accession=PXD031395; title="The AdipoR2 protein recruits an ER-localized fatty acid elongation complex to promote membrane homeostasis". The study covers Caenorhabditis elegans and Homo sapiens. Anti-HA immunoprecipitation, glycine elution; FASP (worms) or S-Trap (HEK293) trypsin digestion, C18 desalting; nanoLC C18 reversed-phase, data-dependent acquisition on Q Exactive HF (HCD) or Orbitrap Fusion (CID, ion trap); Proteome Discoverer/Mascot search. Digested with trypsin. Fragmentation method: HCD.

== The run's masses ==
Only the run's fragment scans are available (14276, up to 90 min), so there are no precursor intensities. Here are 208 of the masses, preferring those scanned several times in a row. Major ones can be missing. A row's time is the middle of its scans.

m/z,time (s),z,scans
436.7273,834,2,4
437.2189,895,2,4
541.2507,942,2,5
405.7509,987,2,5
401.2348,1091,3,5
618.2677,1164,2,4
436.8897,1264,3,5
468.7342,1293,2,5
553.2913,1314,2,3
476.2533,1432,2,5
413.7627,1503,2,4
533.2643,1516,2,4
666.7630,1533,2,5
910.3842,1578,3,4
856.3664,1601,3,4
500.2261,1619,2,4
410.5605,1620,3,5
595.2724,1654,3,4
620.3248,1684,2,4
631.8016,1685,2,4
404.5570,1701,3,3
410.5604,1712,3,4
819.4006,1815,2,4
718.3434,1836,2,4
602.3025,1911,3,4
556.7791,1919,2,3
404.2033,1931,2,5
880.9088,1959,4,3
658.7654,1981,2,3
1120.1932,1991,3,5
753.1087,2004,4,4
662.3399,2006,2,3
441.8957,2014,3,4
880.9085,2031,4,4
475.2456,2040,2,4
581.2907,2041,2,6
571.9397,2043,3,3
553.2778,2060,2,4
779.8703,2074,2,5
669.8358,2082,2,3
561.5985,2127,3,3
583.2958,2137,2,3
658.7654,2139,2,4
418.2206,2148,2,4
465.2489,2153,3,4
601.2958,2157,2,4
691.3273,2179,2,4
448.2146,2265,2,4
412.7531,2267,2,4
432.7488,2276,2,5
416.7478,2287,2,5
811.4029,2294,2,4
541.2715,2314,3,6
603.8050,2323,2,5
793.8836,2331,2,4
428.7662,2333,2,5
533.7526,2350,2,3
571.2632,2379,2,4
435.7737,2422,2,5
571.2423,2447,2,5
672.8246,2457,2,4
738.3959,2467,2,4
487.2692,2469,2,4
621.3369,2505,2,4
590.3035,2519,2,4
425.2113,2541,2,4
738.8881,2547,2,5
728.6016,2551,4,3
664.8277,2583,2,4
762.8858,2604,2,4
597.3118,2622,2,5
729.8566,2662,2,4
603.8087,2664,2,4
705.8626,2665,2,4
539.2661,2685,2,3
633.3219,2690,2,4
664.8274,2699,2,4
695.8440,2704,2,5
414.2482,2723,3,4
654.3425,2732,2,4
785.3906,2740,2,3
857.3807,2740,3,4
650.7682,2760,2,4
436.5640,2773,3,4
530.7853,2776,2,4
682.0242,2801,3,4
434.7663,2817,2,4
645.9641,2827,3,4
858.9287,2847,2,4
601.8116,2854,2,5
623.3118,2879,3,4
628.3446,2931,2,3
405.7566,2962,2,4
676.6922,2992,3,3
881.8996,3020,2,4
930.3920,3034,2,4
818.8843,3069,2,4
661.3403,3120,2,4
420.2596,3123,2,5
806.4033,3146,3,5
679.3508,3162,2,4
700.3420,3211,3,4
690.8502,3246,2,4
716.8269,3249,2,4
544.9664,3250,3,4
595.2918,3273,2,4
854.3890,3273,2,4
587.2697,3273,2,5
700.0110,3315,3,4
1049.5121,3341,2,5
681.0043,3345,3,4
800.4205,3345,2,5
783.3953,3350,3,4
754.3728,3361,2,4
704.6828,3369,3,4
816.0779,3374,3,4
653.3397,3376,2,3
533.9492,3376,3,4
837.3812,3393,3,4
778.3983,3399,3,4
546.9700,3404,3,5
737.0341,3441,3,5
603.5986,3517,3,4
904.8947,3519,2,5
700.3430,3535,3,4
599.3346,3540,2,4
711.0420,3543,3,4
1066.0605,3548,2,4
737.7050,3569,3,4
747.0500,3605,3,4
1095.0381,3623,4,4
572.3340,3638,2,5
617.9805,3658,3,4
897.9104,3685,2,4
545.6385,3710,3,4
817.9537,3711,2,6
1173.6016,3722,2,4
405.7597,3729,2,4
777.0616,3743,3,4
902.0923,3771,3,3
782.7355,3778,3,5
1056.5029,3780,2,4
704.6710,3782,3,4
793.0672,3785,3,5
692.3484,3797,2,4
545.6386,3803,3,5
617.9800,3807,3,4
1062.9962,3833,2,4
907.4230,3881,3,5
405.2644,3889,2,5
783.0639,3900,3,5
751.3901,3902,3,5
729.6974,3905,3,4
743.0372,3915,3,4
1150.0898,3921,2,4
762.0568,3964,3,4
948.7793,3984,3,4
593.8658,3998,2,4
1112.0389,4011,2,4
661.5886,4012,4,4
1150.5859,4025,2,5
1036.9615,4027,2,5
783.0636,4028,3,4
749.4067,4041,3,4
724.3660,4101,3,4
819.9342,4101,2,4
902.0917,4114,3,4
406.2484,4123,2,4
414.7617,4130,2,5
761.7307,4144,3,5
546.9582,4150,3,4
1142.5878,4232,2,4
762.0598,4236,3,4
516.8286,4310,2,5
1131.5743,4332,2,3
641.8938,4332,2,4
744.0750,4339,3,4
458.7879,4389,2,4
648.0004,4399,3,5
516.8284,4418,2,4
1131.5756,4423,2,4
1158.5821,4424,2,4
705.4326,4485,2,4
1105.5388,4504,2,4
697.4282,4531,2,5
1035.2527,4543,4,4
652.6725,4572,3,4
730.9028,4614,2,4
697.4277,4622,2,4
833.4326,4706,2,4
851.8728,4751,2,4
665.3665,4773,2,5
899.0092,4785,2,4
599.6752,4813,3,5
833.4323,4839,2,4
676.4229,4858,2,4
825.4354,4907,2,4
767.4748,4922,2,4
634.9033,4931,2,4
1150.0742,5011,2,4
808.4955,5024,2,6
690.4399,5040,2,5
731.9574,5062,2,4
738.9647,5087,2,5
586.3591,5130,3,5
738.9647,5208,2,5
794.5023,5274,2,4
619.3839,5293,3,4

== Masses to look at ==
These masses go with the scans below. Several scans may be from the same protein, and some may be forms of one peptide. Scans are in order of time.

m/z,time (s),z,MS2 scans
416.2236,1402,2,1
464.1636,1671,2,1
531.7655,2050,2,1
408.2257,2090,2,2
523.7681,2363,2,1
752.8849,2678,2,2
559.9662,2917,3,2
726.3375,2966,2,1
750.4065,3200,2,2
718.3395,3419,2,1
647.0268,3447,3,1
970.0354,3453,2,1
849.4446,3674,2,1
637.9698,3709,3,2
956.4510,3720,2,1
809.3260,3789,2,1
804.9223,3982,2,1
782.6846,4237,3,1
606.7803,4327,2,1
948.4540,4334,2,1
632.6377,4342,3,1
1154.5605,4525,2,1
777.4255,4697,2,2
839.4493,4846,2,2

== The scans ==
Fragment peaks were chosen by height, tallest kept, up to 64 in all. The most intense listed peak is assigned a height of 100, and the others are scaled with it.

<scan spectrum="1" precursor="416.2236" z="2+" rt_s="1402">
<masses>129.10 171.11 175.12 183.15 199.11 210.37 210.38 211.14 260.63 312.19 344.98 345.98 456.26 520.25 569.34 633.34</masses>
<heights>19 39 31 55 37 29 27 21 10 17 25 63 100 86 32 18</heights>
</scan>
Proposed peptides:
1) TPLPTM[Oxidation]R - 95%
Protein: Dihydropyrimidine dehydrogenase [NADP(+)] (dpyd-1, Q18164, Caenorhabditis elegans)
Marked peaks:
171.11,a(2)
175.12,y(1)
199.11,b(2)
260.63,y(4)(2+)
312.19,b(3)
456.26,y(4)-CH4SO
520.25,y(4)
569.34,y(5)-CH4SO
633.34,y(5)

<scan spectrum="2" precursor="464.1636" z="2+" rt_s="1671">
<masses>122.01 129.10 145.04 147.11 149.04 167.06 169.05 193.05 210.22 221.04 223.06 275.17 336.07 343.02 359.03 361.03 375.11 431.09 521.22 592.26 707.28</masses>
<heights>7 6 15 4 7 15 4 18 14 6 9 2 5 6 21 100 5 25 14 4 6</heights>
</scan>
Proposed peptides:
1) C[Methylthio]ADAPC[Methylthio]QK - 99%
Protein: Dihydropyrimidine dehydrogenase [NADP(+)] (dpyd-1, Q18164, Caenorhabditis elegans) (or a close relative)
Marked peaks:
122.01,a(1)
129.10,y(1)-H2O
147.11,y(1)
193.05,a(2)
221.04,b(2)
275.17,y(2)
336.07,b(3)
375.11,internal-PC[Methylthio]Q
521.22,y(4)
592.26,y(5)
707.28,y(6)

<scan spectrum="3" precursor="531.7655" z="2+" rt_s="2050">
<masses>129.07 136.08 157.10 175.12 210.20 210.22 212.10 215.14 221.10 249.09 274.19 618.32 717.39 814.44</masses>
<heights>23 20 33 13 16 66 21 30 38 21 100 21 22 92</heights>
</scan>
Proposed peptides:
1) M[Oxidation]TPNITDVR - 99%
Protein: Dihydropyrimidine dehydrogenase [NADP(+)] (dpyd-1, Q18164, Caenorhabditis elegans)
Marked peaks:
175.12,y(1)
212.10,internal-PN
215.14,internal-IT
221.10,a(2)
249.09,b(2)
274.19,y(2)
717.39,y(6)
814.44,y(7)

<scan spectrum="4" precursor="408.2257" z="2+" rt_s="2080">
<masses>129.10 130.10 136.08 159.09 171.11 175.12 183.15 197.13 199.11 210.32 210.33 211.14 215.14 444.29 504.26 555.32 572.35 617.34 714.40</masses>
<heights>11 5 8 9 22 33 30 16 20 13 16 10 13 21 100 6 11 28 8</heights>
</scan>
Against scan 1, the neutral mass is about 16.00 Da lighter. Shared peaks include that scan's b(2) and y(1). Moved by the same mass: that scan's y(4) to 504.26, y(5) to 617.34.
Proposed peptides:
1) TPLPTMR - 98%
Protein: Dihydropyrimidine dehydrogenase [NADP(+)] (dpyd-1, Q18164, Caenorhabditis elegans)
Marked peaks:
171.11,a(2)
175.12,y(1)
183.15,internal-PL-CO
199.11,b(2)
211.14,internal-PL
504.26,y(4)
617.34,y(5)
714.40,y(6)

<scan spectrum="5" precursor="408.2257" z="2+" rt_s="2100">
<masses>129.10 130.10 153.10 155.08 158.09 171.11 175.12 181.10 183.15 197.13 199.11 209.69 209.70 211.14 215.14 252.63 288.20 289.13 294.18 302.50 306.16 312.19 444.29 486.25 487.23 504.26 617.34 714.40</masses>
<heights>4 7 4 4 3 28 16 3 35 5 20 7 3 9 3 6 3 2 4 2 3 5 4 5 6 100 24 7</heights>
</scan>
Same precursor as scan 4 and at about the same time. Recurring here: scan 4's b(2), y(1), y(4), y(5) and y(6).
Proposed peptides:
1) TPLPTMR - 99%
Protein: Dihydropyrimidine dehydrogenase [NADP(+)] (dpyd-1, Q18164, Caenorhabditis elegans)
Marked peaks:
158.09,y(1)-NH3
171.11,a(2)
175.12,y(1)
181.10,b(2)-H2O
183.15,internal-PL-CO
199.11,b(2)
211.14,internal-PL
252.63,y(4)(2+)
289.13,y(2)-NH3
294.18,b(3)-H2O
306.16,y(2)
312.19,b(3)
486.25,y(4)-H2O
487.23,y(4)-NH3
504.26,y(4)
617.34,y(5)
714.40,y(6)

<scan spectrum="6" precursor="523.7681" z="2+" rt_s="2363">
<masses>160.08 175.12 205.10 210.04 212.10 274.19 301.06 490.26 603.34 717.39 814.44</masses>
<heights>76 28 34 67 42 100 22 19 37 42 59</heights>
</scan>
Compared with scan 3, this peptide measures about 15.99 Da lighter. Shared peaks include that scan's y(1), y(2), y(6) and y(7).
Proposed peptides:
1) MTPNITDVR - 99%
Protein: Dihydropyrimidine dehydrogenase [NADP(+)] (dpyd-1, Q18164, Caenorhabditis elegans)
Marked peaks:
175.12,y(1)
205.10,a(2)
212.10,internal-PN
274.19,y(2)
490.26,y(4)
603.34,y(5)
717.39,y(6)
814.44,y(7)

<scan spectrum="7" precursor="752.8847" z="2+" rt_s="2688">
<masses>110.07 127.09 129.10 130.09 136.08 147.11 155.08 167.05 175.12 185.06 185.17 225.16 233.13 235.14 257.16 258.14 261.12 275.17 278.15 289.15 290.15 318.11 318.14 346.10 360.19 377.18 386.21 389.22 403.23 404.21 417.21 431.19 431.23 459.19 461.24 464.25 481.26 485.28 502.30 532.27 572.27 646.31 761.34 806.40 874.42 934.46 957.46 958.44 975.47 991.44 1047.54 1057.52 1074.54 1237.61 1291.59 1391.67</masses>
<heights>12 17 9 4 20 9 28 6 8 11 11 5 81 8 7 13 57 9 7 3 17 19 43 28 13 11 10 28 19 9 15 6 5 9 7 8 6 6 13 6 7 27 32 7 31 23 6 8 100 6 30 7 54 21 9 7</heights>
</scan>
Proposed peptides:
1) IGPYVTLDNQEQK - 99%
Protein: Dihydropyrimidine dehydrogenase [NADP(+)] (dpyd-1, Q18164, Caenorhabditis elegans)
Marked peaks:
129.10,y(1)-H2O
130.09,y(1)-NH3
136.08,Imm-Y
147.11,y(1)
257.16,y(2)-H2O
258.14,y(2)-NH3
275.17,y(2)
318.14,internal-GPY
360.19,internal-PYV
386.21,y(3)-H2O
403.23,a(4)
404.21,y(3)
417.21,internal-GPYV
431.23,b(4)
461.24,internal-PYVT
532.27,y(4)
646.31,y(5)
761.34,y(6)
874.42,y(7)
957.46,y(8)-H2O
958.44,y(8)-NH3
975.47,y(8)
1057.52,y(9)-NH3
1074.54,y(9)
1237.61,y(10)
1391.67,y(12)

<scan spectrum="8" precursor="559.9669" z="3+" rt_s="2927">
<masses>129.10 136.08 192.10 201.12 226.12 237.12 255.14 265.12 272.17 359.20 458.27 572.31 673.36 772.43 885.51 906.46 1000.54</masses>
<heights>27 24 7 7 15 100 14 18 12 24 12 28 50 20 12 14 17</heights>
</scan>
Proposed peptides:
1) TYGLDKDLVTNVSPR - 99%
Protein: Dihydropyrimidine dehydrogenase [NADP(+)] (dpyd-1, Q18164, Caenorhabditis elegans)
Marked peaks:
136.08,Imm-Y
201.12,internal-VT
237.12,a(2)
255.14,y(2)-NH3
265.12,b(2)
272.17,y(2)
359.20,y(3)
458.27,y(4)
572.31,y(5)
673.36,y(6)
772.43,y(7)
885.51,y(8)
906.46,b(8)
1000.54,y(9)

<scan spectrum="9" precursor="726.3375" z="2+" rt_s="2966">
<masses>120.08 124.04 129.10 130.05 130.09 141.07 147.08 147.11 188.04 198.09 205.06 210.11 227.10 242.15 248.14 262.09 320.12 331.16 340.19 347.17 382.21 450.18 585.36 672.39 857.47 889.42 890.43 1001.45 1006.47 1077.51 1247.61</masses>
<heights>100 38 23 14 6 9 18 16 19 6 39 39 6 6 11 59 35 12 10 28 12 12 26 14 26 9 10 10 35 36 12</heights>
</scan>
Proposed peptides:
1) GM[Oxidation]GLAC[Methylthio]GQSPEIVK - 99%
Protein: Dihydropyrimidine dehydrogenase [NADP(+)] (dpyd-1, Q18164, Caenorhabditis elegans)
Marked peaks:
129.10,y(1)-H2O
130.09,y(1)-NH3
141.07,b(2)-CH4SO
147.11,y(1)
198.09,b(3)-CH4SO
205.06,b(2)
242.15,internal-GLA
262.09,b(3)
340.19,internal-PEI
382.21,b(5)-CH4SO
585.36,y(5)
672.39,y(6)
857.47,y(8)
1006.47,y(9)
1077.51,y(10)
1247.61,y(12)

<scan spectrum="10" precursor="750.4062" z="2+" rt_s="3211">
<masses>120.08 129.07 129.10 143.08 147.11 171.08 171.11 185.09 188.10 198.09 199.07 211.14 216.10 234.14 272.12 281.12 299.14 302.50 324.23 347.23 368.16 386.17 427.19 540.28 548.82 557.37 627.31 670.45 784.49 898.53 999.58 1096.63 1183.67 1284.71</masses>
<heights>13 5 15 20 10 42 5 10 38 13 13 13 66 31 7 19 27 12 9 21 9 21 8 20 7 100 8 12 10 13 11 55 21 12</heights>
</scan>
Proposed peptides:
1) NTTSPTNNLPLLSK - 99%
Protein: Dihydropyrimidine dehydrogenase [NADP(+)] (dpyd-1, Q18164, Caenorhabditis elegans)
Marked peaks:
129.10,y(1)-H2O
147.11,y(1)
185.09,internal-SP
188.10,a(2)
198.09,b(2)-H2O
199.07,b(2)-NH3
211.14,internal-LP
216.10,b(2)
234.14,y(2)
299.14,b(3)-H2O
324.23,internal-LPL
347.23,y(3)
386.17,b(4)-H2O
427.19,internal-PTNN
540.28,internal-PTNNL
548.82,y(10)(2+)
557.37,y(5)
670.45,y(6)
784.49,y(7)
898.53,y(8)
999.58,y(9)
1096.63,y(10)
1183.67,y(11)
1284.71,y(12)

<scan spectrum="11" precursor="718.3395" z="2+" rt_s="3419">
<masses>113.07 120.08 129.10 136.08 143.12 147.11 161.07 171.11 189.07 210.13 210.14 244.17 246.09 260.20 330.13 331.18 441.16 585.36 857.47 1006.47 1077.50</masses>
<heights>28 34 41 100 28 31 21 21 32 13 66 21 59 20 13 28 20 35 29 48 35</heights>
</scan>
Compared with scan 9, the neutral mass is about 16.00 Da lighter. The peaks in common include that scan's y(1), y(5), y(8), y(9) and y(10). Shifted by that mass: scan 9's b(2) to 189.07, b(3) to 246.09.
Proposed peptides:
1) GMGLAC[Methylthio]GQSPEIVK - 99%
Protein: Dihydropyrimidine dehydrogenase [NADP(+)] (dpyd-1, Q18164, Caenorhabditis elegans)
Marked peaks:
129.10,y(1)-H2O
143.12,internal-GL-CO
147.11,y(1)
161.07,a(2)
171.11,internal-GL
189.07,b(2)
246.09,b(3)
585.36,y(5)
857.47,y(8)
1006.47,y(9)
1077.50,y(10)

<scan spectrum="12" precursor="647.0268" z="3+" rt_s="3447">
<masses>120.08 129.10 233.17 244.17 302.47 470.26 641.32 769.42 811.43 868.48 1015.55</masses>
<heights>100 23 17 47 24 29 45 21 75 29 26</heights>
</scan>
Proposed peptides:
1) LKEQGAAAVFIGIGNPEPK - 90%
Protein: Dihydropyrimidine dehydrogenase [NADP(+)] (dpyd-1, Q18164, Caenorhabditis elegans)
Marked peaks:
120.08,Imm-F
129.10,y(1)-H2O
244.17,y(2)
470.26,y(4)
641.32,y(6)
769.42,b(8)
811.43,y(8)
868.48,b(9)
1015.55,b(10)

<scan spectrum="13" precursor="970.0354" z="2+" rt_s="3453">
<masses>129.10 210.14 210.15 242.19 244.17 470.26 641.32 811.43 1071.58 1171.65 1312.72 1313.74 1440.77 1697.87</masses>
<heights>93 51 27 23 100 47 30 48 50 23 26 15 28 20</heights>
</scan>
The same neutral mass as scan 12, at another charge and at about the same time. Recurring here: that scan's y(2), y(4), y(6) and y(8).
Proposed peptides:
1) LKEQGAAAVFIGIGNPEPK - 90%
Protein: Dihydropyrimidine dehydrogenase [NADP(+)] (dpyd-1, Q18164, Caenorhabditis elegans)
Marked peaks:
129.10,y(1)-H2O
242.19,b(2)
244.17,y(2)
470.26,y(4)
641.32,y(6)
811.43,y(8)
1071.58,y(10)
1312.72,y(13)
1440.77,y(15)
1697.87,y(17)

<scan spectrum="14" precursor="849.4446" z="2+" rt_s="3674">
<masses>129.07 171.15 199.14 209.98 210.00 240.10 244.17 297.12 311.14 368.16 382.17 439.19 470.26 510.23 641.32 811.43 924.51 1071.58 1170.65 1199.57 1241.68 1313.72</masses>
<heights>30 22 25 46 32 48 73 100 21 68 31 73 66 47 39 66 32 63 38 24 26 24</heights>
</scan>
Relative to scan 13, the neutral mass is about 241.18 Da lighter. The peaks in common include scan 13's y(2), y(4), y(6), y(8) and y(10).
Proposed peptides:
1) EQGAAAVFIGIGNPEPK - 99%
Protein: Dihydropyrimidine dehydrogenase [NADP(+)] (dpyd-1, Q18164, Caenorhabditis elegans)
Marked peaks:
129.07,internal-GA
240.10,b(2)-H2O
244.17,y(2)
297.12,b(3)-H2O
368.16,b(4)-H2O
439.19,b(5)-H2O
470.26,y(4)
510.23,b(6)-H2O
641.32,y(6)
811.43,y(8)
924.51,y(9)
1071.58,y(10)
1170.65,y(11)
1241.68,y(12)

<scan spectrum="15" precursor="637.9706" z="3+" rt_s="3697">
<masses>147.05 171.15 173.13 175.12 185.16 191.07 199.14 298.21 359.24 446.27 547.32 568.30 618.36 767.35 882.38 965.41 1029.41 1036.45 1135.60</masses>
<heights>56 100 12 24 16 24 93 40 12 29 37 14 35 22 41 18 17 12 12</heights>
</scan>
Proposed peptides:
1) VVVLGAGDTAM[Oxidation]DC[Methylthio]ATSALR - 99%
Protein: Dihydropyrimidine dehydrogenase [NADP(+)] (dpyd-1, Q18164, Caenorhabditis elegans)
Marked peaks:
171.15,a(2)
175.12,y(1)
199.14,b(2)
298.21,b(3)
359.24,y(3)
446.27,y(4)
547.32,y(5)
618.36,y(6)
767.35,y(7)
882.38,y(8)
965.41,y(9)-CH4SO
1029.41,y(9)

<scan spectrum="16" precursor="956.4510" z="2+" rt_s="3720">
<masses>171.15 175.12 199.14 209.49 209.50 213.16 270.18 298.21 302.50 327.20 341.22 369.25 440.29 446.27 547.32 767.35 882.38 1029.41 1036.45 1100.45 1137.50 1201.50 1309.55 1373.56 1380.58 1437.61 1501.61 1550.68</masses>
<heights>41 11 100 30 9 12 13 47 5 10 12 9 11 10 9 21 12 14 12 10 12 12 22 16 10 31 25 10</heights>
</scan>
The same neutral mass as scan 15, in a different charge state and at about the same time. Recurring here: that scan's b(2), b(3), y(1), y(4), y(5), y(7), y(8) and y(9).
Proposed peptides:
1) VVVLGAGDTAM[Oxidation]DC[Methylthio]ATSALR - 99%
Protein: Dihydropyrimidine dehydrogenase [NADP(+)] (dpyd-1, Q18164, Caenorhabditis elegans)
Marked peaks:
171.15,a(2)
175.12,y(1)
199.14,b(2)
213.16,internal-VL
270.18,internal-VLG
298.21,b(3)
341.22,internal-VLGA
369.25,internal-VVLG
446.27,y(4)
547.32,y(5)
767.35,y(7)
882.38,y(8)
1029.41,y(9)
1036.45,y(10)-CH4SO
1100.45,y(10)
1137.50,y(11)-CH4SO
1201.50,y(11)
1309.55,y(13)-CH4SO
1373.56,y(13)
1380.58,y(14)-CH4SO
1437.61,y(15)-CH4SO
1501.61,y(15)
1550.68,y(16)-CH4SO

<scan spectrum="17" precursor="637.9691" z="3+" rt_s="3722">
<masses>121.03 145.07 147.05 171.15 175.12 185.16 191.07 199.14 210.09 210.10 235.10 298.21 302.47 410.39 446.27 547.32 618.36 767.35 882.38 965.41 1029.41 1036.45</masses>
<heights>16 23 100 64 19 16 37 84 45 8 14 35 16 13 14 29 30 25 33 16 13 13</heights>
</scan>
The same neutral mass as scan 16, in a different charge state and at about the same time. The peaks in common include that scan's b(2), b(3), y(1), y(4), y(5), y(7), y(8) and y(9).
Proposed peptides:
1) VVVLGAGDTAM[Oxidation]DC[Methylthio]ATSALR - 99%
Protein: Dihydropyrimidine dehydrogenase [NADP(+)] (dpyd-1, Q18164, Caenorhabditis elegans)
Marked peaks:
171.15,a(2)
175.12,y(1)
199.14,b(2)
298.21,b(3)
446.27,y(4)
547.32,y(5)
618.36,y(6)
767.35,y(7)
882.38,y(8)
965.41,y(9)-CH4SO
1029.41,y(9)
1036.45,y(10)-CH4SO

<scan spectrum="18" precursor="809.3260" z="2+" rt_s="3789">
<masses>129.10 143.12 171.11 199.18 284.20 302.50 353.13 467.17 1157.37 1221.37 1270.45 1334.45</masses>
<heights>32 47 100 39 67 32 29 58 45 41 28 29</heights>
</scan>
Proposed peptides:
1) VAIIDDDM[Oxidation]C[Methylthio]INC[Methylthio]GK - 90%
Protein: Dihydropyrimidine dehydrogenase [NADP(+)] (dpyd-1, Q18164, Caenorhabditis elegans)
Marked peaks:
129.10,y(1)-H2O
143.12,a(2)
171.11,b(2)
284.20,b(3)
353.13,y(3)
467.17,y(4)
1157.37,y(10)-CH4SO
1221.37,y(10)
1270.45,y(11)-CH4SO
1334.45,y(11)

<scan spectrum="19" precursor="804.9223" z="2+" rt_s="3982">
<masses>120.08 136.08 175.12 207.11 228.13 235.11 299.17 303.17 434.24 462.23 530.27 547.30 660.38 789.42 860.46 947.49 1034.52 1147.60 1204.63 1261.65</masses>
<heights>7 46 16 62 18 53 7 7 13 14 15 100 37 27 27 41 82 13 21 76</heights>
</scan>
Proposed peptides:
1) AYIGGLSSAEIPQFR - 99%
Protein: Dihydropyrimidine dehydrogenase [NADP(+)] (dpyd-1, Q18164, Caenorhabditis elegans)
Marked peaks:
120.08,Imm-F
136.08,Imm-Y
175.12,y(1)
207.11,a(2)
228.13,internal-IGG
235.11,b(2)
434.24,a(5)
462.23,b(5)
530.27,y(4)-NH3
547.30,y(4)
660.38,y(5)
789.42,y(6)
860.46,y(7)
947.49,y(8)
1034.52,y(9)
1147.60,y(10)
1204.63,y(11)
1261.65,y(12)

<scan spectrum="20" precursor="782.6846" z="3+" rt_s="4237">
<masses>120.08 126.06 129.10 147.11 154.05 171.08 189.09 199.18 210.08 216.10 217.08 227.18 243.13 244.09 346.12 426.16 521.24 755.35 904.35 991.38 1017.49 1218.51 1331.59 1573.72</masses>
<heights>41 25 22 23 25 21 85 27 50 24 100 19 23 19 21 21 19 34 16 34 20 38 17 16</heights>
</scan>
Proposed peptides:
1) SEEAGADILELNLSC[Methylthio]PHGMGEK - 90%
Protein: Dihydropyrimidine dehydrogenase [NADP(+)] (dpyd-1, Q18164, Caenorhabditis elegans)
Marked peaks:
129.10,y(1)-H2O
147.11,y(1)
189.09,a(2)
199.18,internal-IL-CO
217.08,b(2)
227.18,internal-IL
243.13,internal-LE
244.09,internal-GAD
346.12,b(3)
521.24,y(5)
755.35,y(7)
904.35,y(8)
991.38,y(9)
1218.51,y(11)
1331.59,y(12)
1573.72,y(14)

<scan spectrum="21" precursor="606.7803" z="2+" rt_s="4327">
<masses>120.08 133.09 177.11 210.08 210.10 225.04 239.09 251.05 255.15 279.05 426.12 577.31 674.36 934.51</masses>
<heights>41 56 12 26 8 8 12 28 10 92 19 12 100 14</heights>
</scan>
Proposed peptides:
1) C[Methylthio]EFLPFSAPR - 90%
Protein: Dihydropyrimidine dehydrogenase [NADP(+)] (dpyd-1, Q18164, Caenorhabditis elegans)
Marked peaks:
120.08,Imm-F
251.05,a(2)
255.15,y(2)-NH3
279.05,b(2)
426.12,b(3)
577.31,y(5)
674.36,y(6)
934.51,y(8)

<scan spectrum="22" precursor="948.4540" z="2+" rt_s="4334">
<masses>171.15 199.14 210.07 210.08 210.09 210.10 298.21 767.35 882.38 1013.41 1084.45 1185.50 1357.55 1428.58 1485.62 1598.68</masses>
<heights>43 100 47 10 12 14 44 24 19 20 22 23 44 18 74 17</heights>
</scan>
Relative to scan 17, the neutral mass is about 15.99 Da lighter. Recurring here: scan 17's b(2), b(3), y(7) and y(8). Moved by the same mass: scan 17's y(9) to 1013.41.
Proposed peptides:
1) VVVLGAGDTAMDC[Methylthio]ATSALR - 99%
Protein: Dihydropyrimidine dehydrogenase [NADP(+)] (dpyd-1, Q18164, Caenorhabditis elegans)
Marked peaks:
171.15,a(2)
199.14,b(2)
298.21,b(3)
767.35,y(7)
882.38,y(8)
1013.41,y(9)
1084.45,y(10)
1185.50,y(11)
1357.55,y(13)
1428.58,y(14)
1485.62,y(15)
1598.68,y(16)

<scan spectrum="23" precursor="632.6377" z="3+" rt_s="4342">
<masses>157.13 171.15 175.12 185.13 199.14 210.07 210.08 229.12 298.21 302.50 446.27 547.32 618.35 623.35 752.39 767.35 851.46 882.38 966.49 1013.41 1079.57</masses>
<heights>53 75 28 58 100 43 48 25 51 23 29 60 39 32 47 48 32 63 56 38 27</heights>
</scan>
Same neutral mass as scan 22, at another charge and at about the same time. Shared peaks include scan 22's b(2), b(3), y(7), y(8) and y(9).
Proposed peptides:
1) VVVLGAGDTAMDC[Methylthio]ATSALR - 99%
Protein: Dihydropyrimidine dehydrogenase [NADP(+)] (dpyd-1, Q18164, Caenorhabditis elegans)
Marked peaks:
171.15,a(2)
175.12,y(1)
199.14,b(2)
298.21,b(3)
446.27,y(4)
547.32,y(5)
618.35,y(6)
767.35,y(7)
882.38,y(8)
1013.41,y(9)
Likely also present: LALDVEIATYR (2+, m/z 632.35): b(2) 185.13, y(5) 623.35, y(6) 752.39, y(7) 851.46, y(8) 966.49, y(9) 1079.57

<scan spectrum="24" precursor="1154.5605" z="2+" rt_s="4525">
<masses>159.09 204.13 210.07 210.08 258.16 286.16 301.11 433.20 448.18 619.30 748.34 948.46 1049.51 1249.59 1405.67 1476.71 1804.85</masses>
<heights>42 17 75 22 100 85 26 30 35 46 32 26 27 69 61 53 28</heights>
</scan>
Proposed peptides:
1) WVFAGGDVAGVAETTVESVNDGK - 99%
Protein: Dihydropyrimidine dehydrogenase [NADP(+)] (dpyd-1, Q18164, Caenorhabditis elegans)
Marked peaks:
159.09,Imm-W
204.13,y(2)
258.16,a(2)
286.16,b(2)
301.11,internal-AGGD
433.20,y(4)
619.30,y(6)
748.34,y(7)
948.46,y(9)
1049.51,y(10)
1249.59,y(12)
1405.67,y(14)
1476.71,y(15)
1804.85,y(19)

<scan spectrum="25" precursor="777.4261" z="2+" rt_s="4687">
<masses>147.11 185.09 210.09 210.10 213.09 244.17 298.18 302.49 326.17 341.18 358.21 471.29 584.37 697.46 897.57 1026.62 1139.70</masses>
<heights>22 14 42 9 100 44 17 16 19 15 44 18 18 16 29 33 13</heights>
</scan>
Proposed peptides:
1) DSPDIESLLILNPK - 99%
Protein: Dihydropyrimidine dehydrogenase [NADP(+)] (dpyd-1, Q18164, Caenorhabditis elegans)
Marked peaks:
147.11,y(1)
185.09,internal-SP
213.09,internal-PD
244.17,y(2)
326.17,internal-PDI
341.18,y(3)-NH3
358.21,y(3)
471.29,y(4)
584.37,y(5)
697.46,y(6)
897.57,y(8)
1026.62,y(9)
1139.70,y(10)

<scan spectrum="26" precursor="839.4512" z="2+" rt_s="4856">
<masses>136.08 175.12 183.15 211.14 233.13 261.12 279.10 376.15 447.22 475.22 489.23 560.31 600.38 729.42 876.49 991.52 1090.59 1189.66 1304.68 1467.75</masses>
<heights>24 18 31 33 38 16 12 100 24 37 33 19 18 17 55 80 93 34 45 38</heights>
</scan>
Proposed peptides:
1) LPYDVVDFEIQLAR - 90%
Protein: Dihydropyrimidine dehydrogenase [NADP(+)] (dpyd-1, Q18164, Caenorhabditis elegans)
Marked peaks:
136.08,Imm-Y
175.12,y(1)
183.15,a(2)
211.14,b(2)
233.13,internal-PY-CO
261.12,internal-PY
279.10,internal-YD
376.15,internal-PYD
475.22,internal-PYDV
489.23,b(4)
600.38,y(5)
729.42,y(6)
876.49,y(7)
991.52,y(8)
1090.59,y(9)
1189.66,y(10)
1304.68,y(11)
1467.75,y(12)

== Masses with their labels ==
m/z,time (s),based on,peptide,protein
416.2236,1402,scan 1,TPLPTM[Oxidation]R,dpyd-1
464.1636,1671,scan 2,C[Methylthio]ADAPC[Methylthio]QK,dpyd-1 (or a close relative)
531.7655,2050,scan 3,M[Oxidation]TPNITDVR,dpyd-1
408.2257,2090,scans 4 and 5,TPLPTMR,dpyd-1
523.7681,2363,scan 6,MTPNITDVR,dpyd-1
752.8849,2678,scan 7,IGPYVTLDNQEQK,dpyd-1
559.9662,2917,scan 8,TYGLDKDLVTNVSPR,dpyd-1
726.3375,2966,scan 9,GM[Oxidation]GLAC[Methylthio]GQSPEIVK,dpyd-1
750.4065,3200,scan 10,NTTSPTNNLPLLSK,dpyd-1
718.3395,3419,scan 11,GMGLAC[Methylthio]GQSPEIVK,dpyd-1
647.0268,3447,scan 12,LKEQGAAAVFIGIGNPEPK,dpyd-1
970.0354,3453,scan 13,LKEQGAAAVFIGIGNPEPK,dpyd-1
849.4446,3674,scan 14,EQGAAAVFIGIGNPEPK,dpyd-1
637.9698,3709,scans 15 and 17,VVVLGAGDTAM[Oxidation]DC[Methylthio]ATSALR,dpyd-1
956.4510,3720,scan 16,VVVLGAGDTAM[Oxidation]DC[Methylthio]ATSALR,dpyd-1
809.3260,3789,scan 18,VAIIDDDM[Oxidation]C[Methylthio]INC[Methylthio]GK,dpyd-1
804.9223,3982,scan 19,AYIGGLSSAEIPQFR,dpyd-1
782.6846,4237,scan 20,SEEAGADILELNLSC[Methylthio]PHGMGEK,dpyd-1
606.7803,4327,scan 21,C[Methylthio]EFLPFSAPR,dpyd-1
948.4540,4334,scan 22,VVVLGAGDTAMDC[Methylthio]ATSALR,dpyd-1
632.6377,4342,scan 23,VVVLGAGDTAMDC[Methylthio]ATSALR,dpyd-1
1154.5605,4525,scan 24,WVFAGGDVAGVAETTVESVNDGK,dpyd-1
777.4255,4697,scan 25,DSPDIESLLILNPK,dpyd-1
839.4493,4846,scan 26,LPYDVVDFEIQLAR,dpyd-1

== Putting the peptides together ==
- Scans 1, 2, 3, 4, 5, 6, 7, 8, 9, 10, 11, 12, 13, 14, 15, 16, 17, 18, 19, 20, 21, 22, 23, 24, 25 and 26: 17 peptides of Dihydropyrimidine dehydrogenase [NADP(+)] (dpyd-1, Q18164, Caenorhabditis elegans). These scans cover residues 6-33, 97-104, 234-262, 284-302, 340-346, 349-367, 399-408, 489-511, 589-603, 671-706, 724-732 and 943-969 of its 1059 residues. 1 of the peptides could also come from a close relative.